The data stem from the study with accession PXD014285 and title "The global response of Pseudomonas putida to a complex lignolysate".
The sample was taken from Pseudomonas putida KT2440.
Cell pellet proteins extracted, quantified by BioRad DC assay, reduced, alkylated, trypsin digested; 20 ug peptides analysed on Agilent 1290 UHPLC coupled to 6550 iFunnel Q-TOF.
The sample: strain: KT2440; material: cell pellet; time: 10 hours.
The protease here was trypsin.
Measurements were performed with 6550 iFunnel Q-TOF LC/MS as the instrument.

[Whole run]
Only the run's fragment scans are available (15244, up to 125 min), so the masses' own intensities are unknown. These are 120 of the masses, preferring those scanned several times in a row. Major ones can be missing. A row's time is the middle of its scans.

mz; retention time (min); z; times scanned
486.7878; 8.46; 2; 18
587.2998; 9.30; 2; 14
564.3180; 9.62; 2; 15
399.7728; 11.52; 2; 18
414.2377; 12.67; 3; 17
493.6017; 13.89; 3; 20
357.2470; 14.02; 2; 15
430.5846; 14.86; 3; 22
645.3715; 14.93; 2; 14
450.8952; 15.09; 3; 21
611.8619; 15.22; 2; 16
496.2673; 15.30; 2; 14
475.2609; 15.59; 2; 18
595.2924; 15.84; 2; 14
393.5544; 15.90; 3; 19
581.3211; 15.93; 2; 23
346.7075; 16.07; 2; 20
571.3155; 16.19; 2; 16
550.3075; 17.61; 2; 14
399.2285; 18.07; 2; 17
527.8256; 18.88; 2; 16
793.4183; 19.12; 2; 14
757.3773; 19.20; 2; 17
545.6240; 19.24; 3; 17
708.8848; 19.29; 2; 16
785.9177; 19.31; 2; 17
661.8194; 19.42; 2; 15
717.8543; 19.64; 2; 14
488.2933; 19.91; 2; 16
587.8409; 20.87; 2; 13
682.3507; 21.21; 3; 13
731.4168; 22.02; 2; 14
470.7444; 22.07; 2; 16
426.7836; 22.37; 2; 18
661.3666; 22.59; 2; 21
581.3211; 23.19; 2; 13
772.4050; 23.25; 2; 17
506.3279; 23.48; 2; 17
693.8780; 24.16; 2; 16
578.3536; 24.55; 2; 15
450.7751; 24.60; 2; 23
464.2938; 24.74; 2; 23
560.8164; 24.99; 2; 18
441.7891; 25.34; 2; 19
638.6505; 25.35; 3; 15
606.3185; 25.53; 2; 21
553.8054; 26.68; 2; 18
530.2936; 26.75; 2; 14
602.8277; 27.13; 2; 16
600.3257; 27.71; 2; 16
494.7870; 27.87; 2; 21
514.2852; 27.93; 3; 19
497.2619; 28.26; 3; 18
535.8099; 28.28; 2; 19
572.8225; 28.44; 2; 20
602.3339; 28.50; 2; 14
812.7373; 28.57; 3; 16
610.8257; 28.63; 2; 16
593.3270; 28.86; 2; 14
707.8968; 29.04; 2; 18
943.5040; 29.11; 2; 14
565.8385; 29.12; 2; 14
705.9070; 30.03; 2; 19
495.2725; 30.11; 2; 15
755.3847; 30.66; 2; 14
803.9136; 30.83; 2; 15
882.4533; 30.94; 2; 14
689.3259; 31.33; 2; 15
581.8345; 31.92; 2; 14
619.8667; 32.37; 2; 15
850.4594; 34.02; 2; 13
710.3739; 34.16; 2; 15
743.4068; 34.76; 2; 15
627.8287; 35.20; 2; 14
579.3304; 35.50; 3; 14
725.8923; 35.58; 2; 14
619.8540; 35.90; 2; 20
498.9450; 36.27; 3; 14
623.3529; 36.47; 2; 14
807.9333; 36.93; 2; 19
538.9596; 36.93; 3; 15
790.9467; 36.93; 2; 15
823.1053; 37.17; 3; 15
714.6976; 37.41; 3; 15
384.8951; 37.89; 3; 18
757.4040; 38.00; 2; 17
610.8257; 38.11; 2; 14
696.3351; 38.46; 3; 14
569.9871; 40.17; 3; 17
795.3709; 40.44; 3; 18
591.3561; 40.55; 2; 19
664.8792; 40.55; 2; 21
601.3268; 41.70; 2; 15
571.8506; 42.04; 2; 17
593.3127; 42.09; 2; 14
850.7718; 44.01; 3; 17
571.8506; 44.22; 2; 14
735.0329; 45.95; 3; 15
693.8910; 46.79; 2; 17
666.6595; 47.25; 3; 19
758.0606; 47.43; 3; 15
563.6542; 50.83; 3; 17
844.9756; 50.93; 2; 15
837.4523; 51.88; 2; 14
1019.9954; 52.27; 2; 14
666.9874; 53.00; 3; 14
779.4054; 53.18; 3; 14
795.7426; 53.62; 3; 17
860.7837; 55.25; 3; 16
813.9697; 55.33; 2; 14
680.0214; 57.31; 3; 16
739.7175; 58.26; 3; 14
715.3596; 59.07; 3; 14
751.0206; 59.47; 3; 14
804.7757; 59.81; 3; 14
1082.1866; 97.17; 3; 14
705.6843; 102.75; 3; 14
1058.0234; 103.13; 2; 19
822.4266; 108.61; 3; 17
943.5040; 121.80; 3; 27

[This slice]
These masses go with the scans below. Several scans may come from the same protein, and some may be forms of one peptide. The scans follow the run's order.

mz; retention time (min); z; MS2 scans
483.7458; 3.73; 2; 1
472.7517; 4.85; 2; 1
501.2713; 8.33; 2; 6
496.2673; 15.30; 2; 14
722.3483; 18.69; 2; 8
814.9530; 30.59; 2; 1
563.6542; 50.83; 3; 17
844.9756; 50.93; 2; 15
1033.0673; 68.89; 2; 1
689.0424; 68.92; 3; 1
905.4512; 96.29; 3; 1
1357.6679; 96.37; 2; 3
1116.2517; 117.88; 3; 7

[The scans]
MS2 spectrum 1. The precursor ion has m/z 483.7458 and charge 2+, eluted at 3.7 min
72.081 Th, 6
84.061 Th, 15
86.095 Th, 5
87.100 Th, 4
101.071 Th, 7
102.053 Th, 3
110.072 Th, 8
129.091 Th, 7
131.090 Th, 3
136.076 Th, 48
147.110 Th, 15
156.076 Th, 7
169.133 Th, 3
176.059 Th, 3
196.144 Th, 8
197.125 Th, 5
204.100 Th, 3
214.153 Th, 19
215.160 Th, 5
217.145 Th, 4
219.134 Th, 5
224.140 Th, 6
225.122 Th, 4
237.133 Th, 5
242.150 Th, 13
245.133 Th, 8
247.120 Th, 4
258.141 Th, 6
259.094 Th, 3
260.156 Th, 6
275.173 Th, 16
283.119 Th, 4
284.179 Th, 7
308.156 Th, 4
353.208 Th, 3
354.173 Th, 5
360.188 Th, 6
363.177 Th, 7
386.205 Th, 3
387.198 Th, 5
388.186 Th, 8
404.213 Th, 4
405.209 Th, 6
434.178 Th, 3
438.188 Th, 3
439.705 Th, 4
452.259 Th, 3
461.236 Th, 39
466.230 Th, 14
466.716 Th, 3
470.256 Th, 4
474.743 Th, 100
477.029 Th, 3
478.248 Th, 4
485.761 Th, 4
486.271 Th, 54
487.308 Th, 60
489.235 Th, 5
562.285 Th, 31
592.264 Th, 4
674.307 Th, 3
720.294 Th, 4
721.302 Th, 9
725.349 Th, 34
Candidate sequences:
#1 QLYTGEQK: confident
Annotated peaks:
86.095	imm L/I
101.071	a1
136.076	imm Y
147.110	y1
214.153	a2
224.140	b2-H2O
225.122	b2-NH3
242.150	b2
258.141	y2-NH3
275.173	y2
354.173	y6-H2O++
363.177	y6++
386.205	y3-H2O
387.198	b3-H2O
388.186	b3-NH3
404.213	y3
405.209	b3
461.236	y4
474.743	prec-H2O++
489.235	b4-NH3
562.285	y5
674.307	b6-H2O
725.349	y6

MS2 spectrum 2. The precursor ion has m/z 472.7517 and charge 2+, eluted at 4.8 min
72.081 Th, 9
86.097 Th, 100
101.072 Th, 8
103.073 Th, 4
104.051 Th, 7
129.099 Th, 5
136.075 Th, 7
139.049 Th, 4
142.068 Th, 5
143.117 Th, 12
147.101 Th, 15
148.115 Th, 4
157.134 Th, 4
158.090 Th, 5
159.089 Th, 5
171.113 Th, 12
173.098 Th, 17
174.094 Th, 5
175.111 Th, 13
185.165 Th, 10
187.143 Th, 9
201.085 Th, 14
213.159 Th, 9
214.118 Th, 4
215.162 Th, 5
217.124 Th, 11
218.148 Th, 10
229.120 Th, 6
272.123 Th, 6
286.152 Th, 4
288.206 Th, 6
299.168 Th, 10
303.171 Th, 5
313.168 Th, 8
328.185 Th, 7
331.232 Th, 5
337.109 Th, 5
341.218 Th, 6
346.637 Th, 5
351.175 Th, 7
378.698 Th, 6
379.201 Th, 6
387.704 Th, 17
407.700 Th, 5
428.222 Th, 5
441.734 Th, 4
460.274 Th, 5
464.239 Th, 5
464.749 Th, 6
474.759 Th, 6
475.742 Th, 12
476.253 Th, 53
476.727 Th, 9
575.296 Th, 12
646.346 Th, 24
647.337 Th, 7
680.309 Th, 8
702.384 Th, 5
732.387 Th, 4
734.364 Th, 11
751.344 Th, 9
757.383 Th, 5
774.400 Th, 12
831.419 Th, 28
Candidate sequences:
#1 LGQADEIAK: confident
Annotated peaks:
86.097	imm L/I
101.072	imm Q
143.117	a2
171.113	b2
218.148	y2
299.168	b3
331.232	y3
378.698	y7-H2O++
387.704	y7++
407.700	y8-NH3++
460.274	y4
464.239	prec-NH3++
575.296	y5
646.346	y6
757.383	y7-NH3
774.400	y7
831.419	y8

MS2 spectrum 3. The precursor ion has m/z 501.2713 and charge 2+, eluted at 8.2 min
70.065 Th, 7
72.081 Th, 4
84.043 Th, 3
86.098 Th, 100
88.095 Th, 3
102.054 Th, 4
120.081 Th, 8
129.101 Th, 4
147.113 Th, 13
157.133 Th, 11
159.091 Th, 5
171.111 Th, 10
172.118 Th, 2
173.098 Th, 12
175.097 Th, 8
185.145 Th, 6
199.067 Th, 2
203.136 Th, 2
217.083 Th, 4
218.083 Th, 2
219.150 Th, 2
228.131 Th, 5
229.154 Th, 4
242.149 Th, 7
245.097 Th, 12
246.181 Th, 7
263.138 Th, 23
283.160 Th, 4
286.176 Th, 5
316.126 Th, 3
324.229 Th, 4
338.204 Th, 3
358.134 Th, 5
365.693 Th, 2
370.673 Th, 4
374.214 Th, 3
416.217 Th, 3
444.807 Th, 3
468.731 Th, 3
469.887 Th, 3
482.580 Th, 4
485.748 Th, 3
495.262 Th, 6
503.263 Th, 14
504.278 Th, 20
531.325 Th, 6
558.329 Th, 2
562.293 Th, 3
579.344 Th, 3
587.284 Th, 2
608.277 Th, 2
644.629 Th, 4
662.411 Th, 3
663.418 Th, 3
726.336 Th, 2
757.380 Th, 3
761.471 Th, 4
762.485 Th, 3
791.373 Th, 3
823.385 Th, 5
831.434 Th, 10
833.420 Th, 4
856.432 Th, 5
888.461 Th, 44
Candidate sequences:
#1 IGGNEWVVK: confident
Annotated peaks:
72.081	imm V
84.043	imm E-H2O
86.098	imm L/I
102.054	imm E
129.101	y1-H2O
147.113	y1
159.091	imm W
171.111	b2
228.131	b3
229.154	y2-NH3
246.181	y2
316.126	int EW
358.134	int GGNE
416.217	y7++
531.325	y4
757.380	y6-NH3
831.434	y7
888.461	y8

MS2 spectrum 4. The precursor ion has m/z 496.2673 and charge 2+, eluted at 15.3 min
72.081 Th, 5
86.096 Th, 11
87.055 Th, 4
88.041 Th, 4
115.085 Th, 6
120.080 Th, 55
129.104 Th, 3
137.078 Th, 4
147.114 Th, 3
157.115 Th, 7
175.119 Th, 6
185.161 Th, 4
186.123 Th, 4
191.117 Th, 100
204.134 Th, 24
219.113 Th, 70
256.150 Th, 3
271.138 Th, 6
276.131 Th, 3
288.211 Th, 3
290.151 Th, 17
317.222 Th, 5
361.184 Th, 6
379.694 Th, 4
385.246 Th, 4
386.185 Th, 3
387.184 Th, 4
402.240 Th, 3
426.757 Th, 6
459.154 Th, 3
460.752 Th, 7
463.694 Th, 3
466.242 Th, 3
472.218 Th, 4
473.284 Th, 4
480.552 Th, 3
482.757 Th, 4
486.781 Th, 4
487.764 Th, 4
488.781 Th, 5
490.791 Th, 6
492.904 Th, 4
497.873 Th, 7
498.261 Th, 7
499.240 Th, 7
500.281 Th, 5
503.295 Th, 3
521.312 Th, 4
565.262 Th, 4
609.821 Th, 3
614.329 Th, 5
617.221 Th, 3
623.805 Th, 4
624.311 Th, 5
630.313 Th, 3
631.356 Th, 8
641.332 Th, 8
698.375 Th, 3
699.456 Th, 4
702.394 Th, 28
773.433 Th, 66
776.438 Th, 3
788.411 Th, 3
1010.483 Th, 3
Candidate sequences:
#1 AFAAQWLGK: confident
Annotated peaks:
86.096	imm L/I
120.080	imm F
129.104	y1-H2O
147.114	y1
186.123	y2-H2O
191.117	a2
204.134	y2
219.113	b2
271.138	int AAQ
290.151	b3
317.222	y3
361.184	b4
386.185	int AQW
460.752	y8++
472.218	b5-NH3
487.764	prec-NH3++
503.295	y4
614.329	y5-NH3
631.356	y5
702.394	y6
773.433	y7
788.411	b7

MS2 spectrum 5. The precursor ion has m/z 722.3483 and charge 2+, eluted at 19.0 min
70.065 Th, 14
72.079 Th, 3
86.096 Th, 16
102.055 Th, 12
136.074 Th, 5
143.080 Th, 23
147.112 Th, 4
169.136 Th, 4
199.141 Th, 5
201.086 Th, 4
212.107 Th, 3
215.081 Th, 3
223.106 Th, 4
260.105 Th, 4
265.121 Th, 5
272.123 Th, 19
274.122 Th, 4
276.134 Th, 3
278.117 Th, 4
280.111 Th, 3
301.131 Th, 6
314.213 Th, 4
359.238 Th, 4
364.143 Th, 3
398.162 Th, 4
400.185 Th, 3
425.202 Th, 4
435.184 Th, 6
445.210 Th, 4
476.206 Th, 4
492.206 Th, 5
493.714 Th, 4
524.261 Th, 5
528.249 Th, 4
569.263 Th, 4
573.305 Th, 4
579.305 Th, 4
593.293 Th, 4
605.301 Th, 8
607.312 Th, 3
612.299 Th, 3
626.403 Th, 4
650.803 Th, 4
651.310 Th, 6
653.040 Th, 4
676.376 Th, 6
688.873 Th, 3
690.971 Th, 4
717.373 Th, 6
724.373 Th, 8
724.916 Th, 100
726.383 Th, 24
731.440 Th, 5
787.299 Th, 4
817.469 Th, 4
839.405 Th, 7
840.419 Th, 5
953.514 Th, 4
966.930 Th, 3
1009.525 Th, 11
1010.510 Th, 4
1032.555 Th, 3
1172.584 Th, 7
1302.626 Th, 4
Candidate sequences:
#1 AAEYGLIDSVYDK: confident
Annotated peaks:
72.079	imm V
86.096	imm L/I
102.055	imm E
136.074	imm Y
143.080	b2
147.112	y1
272.123	b3
425.202	y3
435.184	b4
492.206	b5
593.293	y5-H2O
605.301	b6
651.310	y11++
839.405	y7
1009.525	y9
1172.584	y10

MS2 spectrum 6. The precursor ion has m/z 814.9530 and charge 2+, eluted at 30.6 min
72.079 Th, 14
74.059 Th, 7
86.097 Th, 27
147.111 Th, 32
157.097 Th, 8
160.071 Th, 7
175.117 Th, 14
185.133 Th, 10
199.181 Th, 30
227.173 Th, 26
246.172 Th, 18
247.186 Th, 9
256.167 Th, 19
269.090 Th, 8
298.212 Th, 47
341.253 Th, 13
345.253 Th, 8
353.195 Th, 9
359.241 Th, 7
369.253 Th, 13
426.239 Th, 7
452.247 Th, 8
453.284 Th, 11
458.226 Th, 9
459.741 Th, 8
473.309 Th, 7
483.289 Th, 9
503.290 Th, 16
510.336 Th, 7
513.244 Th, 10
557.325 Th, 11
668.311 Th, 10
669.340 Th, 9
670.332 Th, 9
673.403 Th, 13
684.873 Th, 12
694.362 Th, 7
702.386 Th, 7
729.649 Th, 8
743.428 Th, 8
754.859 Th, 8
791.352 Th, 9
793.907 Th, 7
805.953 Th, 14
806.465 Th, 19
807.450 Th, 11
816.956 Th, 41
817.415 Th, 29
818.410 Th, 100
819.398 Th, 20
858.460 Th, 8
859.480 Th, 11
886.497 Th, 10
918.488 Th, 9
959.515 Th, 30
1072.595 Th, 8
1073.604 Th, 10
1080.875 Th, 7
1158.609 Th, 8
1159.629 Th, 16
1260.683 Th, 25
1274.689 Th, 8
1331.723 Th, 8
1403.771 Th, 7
Candidate sequences:
#1 IIAATSLTDAAQQVVK: confident
Annotated peaks:
72.079	imm V
74.059	imm T
86.097	imm L/I
147.111	y1
199.181	a2
227.173	b2
256.167	int IAA
298.212	b3
341.253	a4
345.253	y3
369.253	b4
473.309	y4
557.325	b6
743.428	y7
805.953	prec-H2O++
806.465	prec-NH3++
858.460	y8
886.497	b9
959.515	y9
1072.595	y10
1073.604	y10 M+1
1159.629	y11
1260.683	y12
1331.723	y13

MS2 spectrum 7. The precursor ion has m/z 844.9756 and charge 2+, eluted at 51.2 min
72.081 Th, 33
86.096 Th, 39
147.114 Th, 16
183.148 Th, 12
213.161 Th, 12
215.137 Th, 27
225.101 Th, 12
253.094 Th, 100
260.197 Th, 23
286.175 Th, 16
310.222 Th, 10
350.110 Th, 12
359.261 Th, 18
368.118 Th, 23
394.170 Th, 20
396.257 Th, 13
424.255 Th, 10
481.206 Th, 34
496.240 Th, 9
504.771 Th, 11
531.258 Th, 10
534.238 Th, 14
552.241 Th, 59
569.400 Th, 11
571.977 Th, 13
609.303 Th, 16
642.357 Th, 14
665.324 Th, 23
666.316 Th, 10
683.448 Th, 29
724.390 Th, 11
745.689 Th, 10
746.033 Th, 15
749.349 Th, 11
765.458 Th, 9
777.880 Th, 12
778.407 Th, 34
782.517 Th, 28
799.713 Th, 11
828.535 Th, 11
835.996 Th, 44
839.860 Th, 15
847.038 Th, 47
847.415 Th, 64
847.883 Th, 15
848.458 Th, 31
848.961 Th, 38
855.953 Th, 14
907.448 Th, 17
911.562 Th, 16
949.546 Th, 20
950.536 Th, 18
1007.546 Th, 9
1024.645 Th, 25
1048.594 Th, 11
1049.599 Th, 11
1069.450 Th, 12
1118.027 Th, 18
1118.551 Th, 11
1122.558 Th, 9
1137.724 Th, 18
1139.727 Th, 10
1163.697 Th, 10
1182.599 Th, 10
Candidate sequences:
#1 DHDLALLEVNPLVIK: confident
Annotated peaks:
72.081	imm V
86.096	imm L/I
147.114	y1
213.161	int LV
225.101	a2
253.094	b2
260.197	y2
350.110	b3-H2O
359.261	y3
368.118	b3
424.255	int VNPL
481.206	b4
534.238	b5-H2O
552.241	b5
569.400	y5
609.303	b11++
665.324	b6
683.448	y6
778.407	b7
782.517	y7
907.448	b8
911.562	y8
1024.645	y9
1137.724	y10

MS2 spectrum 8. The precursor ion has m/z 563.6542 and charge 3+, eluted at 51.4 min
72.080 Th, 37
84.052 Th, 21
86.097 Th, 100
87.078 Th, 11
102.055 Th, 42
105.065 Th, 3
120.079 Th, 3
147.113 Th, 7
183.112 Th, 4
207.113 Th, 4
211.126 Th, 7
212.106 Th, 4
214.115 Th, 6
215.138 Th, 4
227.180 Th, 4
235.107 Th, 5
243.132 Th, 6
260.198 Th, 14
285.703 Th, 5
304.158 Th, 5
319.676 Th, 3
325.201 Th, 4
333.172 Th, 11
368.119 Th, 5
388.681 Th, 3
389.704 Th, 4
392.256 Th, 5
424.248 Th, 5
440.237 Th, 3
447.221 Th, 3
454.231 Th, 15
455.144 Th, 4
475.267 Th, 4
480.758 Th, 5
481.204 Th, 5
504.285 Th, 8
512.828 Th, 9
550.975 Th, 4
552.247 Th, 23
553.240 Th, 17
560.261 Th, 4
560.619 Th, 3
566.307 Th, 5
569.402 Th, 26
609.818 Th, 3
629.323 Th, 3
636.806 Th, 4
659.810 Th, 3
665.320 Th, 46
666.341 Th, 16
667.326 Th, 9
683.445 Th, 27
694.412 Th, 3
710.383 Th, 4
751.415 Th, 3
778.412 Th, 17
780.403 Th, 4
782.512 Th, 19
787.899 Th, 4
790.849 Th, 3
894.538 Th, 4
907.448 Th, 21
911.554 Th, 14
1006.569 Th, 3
The same neutral mass as scan 7, in a different charge state and at about the same time. The peaks in common include that scan's b7, b8, y1, y2, y5, y6, y7 and y8.
Candidate sequences:
#1 DHDLALLEVNPLVIK: confident
Annotated peaks:
72.080	imm V
86.097	imm L/I
102.055	imm E
147.113	y1
215.138	int LE-CO
243.132	int LE
260.198	y2
333.172	b6++
368.119	b3
389.704	b7++
454.231	b8++
481.204	b4
512.828	y9++
552.247	b5
569.402	y5
665.320	b6
683.445	y6
778.412	b7
782.512	y7
894.538	y8-NH3
907.448	b8
911.554	y8

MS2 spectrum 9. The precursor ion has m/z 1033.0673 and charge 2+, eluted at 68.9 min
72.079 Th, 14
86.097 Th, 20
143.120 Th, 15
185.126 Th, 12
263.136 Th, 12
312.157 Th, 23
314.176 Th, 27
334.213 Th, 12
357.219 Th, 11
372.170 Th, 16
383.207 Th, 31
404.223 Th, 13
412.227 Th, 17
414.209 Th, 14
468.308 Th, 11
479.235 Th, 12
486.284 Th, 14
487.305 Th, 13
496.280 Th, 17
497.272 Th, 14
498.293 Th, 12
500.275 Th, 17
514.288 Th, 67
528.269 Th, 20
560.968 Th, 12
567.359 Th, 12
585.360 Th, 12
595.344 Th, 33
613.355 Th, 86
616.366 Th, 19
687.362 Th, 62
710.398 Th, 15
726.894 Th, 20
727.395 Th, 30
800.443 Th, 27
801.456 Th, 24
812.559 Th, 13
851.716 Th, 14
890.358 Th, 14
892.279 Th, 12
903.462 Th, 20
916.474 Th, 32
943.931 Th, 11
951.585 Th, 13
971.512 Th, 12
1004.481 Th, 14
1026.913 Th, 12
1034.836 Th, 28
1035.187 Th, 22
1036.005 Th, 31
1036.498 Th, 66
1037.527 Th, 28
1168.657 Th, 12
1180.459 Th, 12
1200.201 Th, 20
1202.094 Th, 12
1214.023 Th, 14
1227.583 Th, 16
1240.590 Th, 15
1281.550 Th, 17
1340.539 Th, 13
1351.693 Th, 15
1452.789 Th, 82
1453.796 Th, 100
Candidate sequences:
#1 ALESLVPVDIIDLPVGMQR: fairly confident
Annotated peaks:
72.079	imm V
86.097	imm L/I
185.126	b2
312.157	int PVD
314.176	b3
496.280	b5-H2O
514.288	b5
585.360	a6
595.344	b6-H2O
613.355	b6
687.362	y6
710.398	b7
726.894	y13++
727.395	y13++ M+1
800.443	y7
1452.789	y13
1453.796	y13 M+1

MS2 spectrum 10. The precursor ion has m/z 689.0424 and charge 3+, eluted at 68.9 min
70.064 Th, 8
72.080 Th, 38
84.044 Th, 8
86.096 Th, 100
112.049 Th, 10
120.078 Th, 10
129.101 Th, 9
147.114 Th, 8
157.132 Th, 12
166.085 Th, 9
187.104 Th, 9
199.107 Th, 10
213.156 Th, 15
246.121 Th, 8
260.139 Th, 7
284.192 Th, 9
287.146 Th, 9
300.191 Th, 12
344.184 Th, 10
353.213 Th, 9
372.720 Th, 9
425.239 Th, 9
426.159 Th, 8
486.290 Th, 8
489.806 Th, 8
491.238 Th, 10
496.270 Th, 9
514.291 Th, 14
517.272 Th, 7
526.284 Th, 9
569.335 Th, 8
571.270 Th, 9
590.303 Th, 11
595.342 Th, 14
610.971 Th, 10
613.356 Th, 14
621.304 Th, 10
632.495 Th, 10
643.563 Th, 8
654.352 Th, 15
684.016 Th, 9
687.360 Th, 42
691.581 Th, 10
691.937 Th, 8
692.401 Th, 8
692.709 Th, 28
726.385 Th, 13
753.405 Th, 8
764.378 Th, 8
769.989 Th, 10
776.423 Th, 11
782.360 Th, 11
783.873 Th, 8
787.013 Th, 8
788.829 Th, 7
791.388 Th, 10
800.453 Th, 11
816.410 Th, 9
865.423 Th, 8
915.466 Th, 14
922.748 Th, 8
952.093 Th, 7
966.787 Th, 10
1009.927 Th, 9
Same neutral mass as scan 9, in a different charge state and at about the same time. The peaks in common include that scan's b5, b6, y6 and y7.
Candidate sequences:
#1 ALESLVPVDIIDLPVGMQR: fairly confident
Annotated peaks:
70.064	imm P
72.080	imm V
84.044	imm E-H2O
86.096	imm L/I
157.132	a2
246.121	y4++
287.146	y5-NH3++
300.191	int SLV
344.184	y6++
425.239	int PVDI
486.290	a5
491.238	y4
496.270	b5-H2O
514.291	b5
590.303	y5
595.342	b6-H2O
613.356	b6
687.360	y6
692.401	b7-H2O
776.423	y14++
800.453	y7
915.466	y8

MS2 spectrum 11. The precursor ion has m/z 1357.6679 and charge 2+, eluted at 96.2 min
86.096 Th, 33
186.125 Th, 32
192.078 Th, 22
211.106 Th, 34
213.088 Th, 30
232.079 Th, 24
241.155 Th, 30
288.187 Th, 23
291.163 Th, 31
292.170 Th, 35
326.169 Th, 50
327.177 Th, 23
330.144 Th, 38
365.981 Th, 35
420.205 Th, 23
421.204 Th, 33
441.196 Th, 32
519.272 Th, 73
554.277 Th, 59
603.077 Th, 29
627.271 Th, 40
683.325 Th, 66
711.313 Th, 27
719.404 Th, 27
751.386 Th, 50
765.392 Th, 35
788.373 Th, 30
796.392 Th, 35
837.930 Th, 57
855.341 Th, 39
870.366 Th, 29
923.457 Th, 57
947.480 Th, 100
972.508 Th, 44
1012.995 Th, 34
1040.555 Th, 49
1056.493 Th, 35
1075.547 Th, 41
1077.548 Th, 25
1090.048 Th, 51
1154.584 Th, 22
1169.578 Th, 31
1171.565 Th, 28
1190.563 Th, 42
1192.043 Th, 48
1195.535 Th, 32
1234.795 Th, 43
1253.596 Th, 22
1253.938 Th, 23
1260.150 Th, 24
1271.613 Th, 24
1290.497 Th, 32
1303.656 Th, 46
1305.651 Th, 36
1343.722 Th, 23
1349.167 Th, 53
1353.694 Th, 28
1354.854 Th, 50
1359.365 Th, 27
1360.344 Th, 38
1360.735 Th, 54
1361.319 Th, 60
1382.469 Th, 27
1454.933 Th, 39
Candidate sequences:
#1 LPDEVELMIEELLDQPMTVVESGK: confident
Annotated peaks:
86.096	imm L/I
291.163	y3
326.169	b3
330.144	int PMT
420.205	y4
441.196	int PDEV
519.272	y5
554.277	b5
683.325	b6
719.404	y7
796.392	b7
837.930	y15++
947.480	y9
1075.547	y10
1169.578	b10
1190.563	y11
1303.656	y12
1349.167	prec-NH3++

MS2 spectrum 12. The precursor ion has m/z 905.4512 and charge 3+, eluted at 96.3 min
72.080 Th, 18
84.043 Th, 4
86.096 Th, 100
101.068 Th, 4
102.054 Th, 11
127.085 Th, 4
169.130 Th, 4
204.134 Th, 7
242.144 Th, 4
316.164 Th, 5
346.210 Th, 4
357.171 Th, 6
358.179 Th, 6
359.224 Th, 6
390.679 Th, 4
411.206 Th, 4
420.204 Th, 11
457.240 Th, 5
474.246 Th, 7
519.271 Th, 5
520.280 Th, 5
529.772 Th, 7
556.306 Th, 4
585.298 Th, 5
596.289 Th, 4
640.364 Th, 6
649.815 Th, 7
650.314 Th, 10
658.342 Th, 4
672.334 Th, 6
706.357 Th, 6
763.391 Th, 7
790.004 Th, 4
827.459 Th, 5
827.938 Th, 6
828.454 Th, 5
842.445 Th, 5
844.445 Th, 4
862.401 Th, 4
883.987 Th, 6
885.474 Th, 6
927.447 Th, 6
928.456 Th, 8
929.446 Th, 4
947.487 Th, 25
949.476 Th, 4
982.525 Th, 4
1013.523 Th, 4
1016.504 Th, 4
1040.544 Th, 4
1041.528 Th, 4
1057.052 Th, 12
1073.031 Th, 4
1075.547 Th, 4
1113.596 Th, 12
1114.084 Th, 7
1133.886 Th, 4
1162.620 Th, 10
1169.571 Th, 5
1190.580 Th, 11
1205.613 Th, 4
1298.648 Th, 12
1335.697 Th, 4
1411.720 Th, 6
Same neutral mass as scan 11, in a different charge state and at about the same time. The peaks in common include that scan's b10, y4, y5, y9, y10 and y11.
Candidate sequences:
#1 LPDEVELMIEELLDQPMTVVESGK: fairly confident
Annotated peaks:
72.080	imm V
84.043	imm E-H2O
86.096	imm L/I
102.054	imm E
204.134	y2
420.204	y4
474.246	y9++
519.271	y5
529.772	y10-NH3++
927.447	b8
947.487	y9
1016.504	y18++
1040.544	b9
1075.547	y10
1169.571	b10
1190.580	y11
1411.720	b12
Another precursor seems to contribute: AMLQDIAVLTGGQVISEEIGLSLETATLEHLGNAK, charge 4, m/z 906.23; its peaks: b6 672.334, b8 842.445, y9 982.525, b11 1113.596

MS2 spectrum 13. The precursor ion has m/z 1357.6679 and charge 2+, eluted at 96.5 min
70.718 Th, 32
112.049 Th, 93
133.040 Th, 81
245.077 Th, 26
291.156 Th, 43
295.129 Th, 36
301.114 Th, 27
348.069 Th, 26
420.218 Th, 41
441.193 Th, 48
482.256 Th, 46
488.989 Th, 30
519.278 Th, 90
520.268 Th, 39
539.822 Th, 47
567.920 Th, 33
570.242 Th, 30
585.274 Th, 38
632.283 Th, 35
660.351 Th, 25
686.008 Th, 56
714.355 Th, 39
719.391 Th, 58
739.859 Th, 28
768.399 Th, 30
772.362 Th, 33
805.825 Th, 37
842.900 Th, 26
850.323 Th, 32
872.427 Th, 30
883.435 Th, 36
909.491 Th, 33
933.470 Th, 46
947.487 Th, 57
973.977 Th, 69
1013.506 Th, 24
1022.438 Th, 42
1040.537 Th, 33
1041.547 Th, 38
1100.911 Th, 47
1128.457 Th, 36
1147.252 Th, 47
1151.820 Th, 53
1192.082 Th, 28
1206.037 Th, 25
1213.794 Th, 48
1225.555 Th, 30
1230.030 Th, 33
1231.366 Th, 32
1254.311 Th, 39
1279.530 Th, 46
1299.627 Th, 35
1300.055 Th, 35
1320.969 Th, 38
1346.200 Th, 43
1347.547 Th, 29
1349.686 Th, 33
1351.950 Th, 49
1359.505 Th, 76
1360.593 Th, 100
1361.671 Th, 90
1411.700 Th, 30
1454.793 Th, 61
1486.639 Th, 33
The same precursor as scan 11 and at about the same time. The peaks in common include that scan's y5, y7 and y9.
Candidate sequences:
#1 LPDEVELMIEELLDQPMTVVESGK: tentative
Annotated peaks:
519.278	y5
719.391	y7
947.487	y9
1040.537	b9
1041.547	b9 M+1
1411.700	b12

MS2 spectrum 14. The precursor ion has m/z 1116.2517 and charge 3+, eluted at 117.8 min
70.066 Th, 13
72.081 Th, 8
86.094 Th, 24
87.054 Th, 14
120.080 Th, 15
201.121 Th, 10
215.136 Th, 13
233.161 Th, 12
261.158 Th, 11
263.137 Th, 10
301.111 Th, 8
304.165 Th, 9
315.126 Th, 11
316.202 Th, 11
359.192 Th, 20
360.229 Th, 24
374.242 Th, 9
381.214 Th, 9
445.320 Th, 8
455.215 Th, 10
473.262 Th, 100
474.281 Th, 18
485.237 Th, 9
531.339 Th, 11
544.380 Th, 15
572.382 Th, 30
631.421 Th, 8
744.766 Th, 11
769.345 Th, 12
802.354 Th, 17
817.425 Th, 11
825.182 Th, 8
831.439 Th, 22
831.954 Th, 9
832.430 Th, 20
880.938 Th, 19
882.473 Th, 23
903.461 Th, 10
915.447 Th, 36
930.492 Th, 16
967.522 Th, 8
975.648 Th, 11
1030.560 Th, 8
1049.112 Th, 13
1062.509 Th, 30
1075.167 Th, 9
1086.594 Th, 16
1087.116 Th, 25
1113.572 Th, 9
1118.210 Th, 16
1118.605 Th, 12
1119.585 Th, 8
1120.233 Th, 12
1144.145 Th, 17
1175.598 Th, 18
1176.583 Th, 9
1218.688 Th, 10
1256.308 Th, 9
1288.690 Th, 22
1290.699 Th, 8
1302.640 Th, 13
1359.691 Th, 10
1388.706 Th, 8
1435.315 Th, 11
Candidate sequences:
#1 VIFLVGPVEDYMANLVVAQLLFLEAENPDK: fairly confident
Annotated peaks:
70.066	imm P
72.081	imm V
86.094	imm L/I
87.054	imm N
120.080	imm F
359.192	y3
360.229	b3
374.242	int IFL
572.382	b5
802.354	y7
915.447	y8
1062.509	y9
1175.598	y10
1288.690	y11
1302.640	y23-NH3++
1359.691	y24++

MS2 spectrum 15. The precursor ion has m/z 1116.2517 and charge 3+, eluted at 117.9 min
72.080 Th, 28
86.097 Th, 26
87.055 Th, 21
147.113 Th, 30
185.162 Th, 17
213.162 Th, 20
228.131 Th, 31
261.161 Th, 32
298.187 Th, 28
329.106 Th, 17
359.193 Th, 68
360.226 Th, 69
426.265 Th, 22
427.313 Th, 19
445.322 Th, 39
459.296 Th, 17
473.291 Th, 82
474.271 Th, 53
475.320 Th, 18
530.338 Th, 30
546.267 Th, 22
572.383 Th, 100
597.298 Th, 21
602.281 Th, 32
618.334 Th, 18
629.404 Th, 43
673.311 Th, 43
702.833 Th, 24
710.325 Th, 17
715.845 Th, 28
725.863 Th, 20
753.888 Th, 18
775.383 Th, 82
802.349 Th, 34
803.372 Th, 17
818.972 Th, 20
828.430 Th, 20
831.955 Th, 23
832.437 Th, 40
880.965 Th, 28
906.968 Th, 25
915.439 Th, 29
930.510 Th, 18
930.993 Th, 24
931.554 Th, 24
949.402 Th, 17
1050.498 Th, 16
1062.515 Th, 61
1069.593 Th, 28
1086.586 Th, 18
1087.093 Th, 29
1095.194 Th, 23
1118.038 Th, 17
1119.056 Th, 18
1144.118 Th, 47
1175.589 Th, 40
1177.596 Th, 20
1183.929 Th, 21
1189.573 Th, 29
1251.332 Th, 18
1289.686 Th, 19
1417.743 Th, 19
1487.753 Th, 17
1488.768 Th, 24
The same precursor as scan 14 and at about the same time. Recurring here: that scan's b3, b5, y3, y7, y8, y9 and y10.
Candidate sequences:
#1 VIFLVGPVEDYMANLVVAQLLFLEAENPDK: fairly confident
Annotated peaks:
72.080	imm V
86.097	imm L/I
87.055	imm N
147.113	y1
185.162	a2
213.162	b2
359.193	y3
360.226	b3
572.383	b5
602.281	y5
629.404	b6
673.311	y6
802.349	y7
915.439	y8
1062.515	y9
1069.593	b10
1175.589	y10
1487.753	y13
1488.768	y13 M+1

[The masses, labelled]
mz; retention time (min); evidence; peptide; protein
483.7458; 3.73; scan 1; QLYTGEQK; gltA
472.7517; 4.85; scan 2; LGQADEIAK; fabG
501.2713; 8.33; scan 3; IGGNEWVVK; sucC
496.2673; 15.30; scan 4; AFAAQWLGK; sucC
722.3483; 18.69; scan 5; AAEYGLIDSVYDK; clpP
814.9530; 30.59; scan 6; IIAATSLTDAAQQVVK; sucC
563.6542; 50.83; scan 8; DHDLALLEVNPLVIK; sucC
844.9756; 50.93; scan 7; DHDLALLEVNPLVIK; sucC
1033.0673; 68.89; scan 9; ALESLVPVDIIDLPVGMQR; gcvT-I
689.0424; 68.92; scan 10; ALESLVPVDIIDLPVGMQR; gcvT-I
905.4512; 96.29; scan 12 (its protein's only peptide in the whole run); LPDEVELMIEELLDQPMTVVESGK; glmM (rests on one peptide)
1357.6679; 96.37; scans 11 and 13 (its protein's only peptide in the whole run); LPDEVELMIEELLDQPMTVVESGK; glmM (rests on one peptide)
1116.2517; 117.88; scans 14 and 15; VIFLVGPVEDYMANLVVAQLLFLEAENPDK; clpP

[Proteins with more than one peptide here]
- Scans 3, 4, 6, 7 and 8: 4 peptides of Succinate--CoA ligase [ADP-forming] subunit beta (sucC, Q88FB2). These scans cover residues 38-46, 71-79, 190-204 and 368-383 of its 388 residues.
- Scans 5, 14 and 15: 2 peptides of ATP-dependent Clp protease proteolytic subunit (clpP, Q88KJ0). These scans cover residues 45-74 and 196-208 of its 213 residues.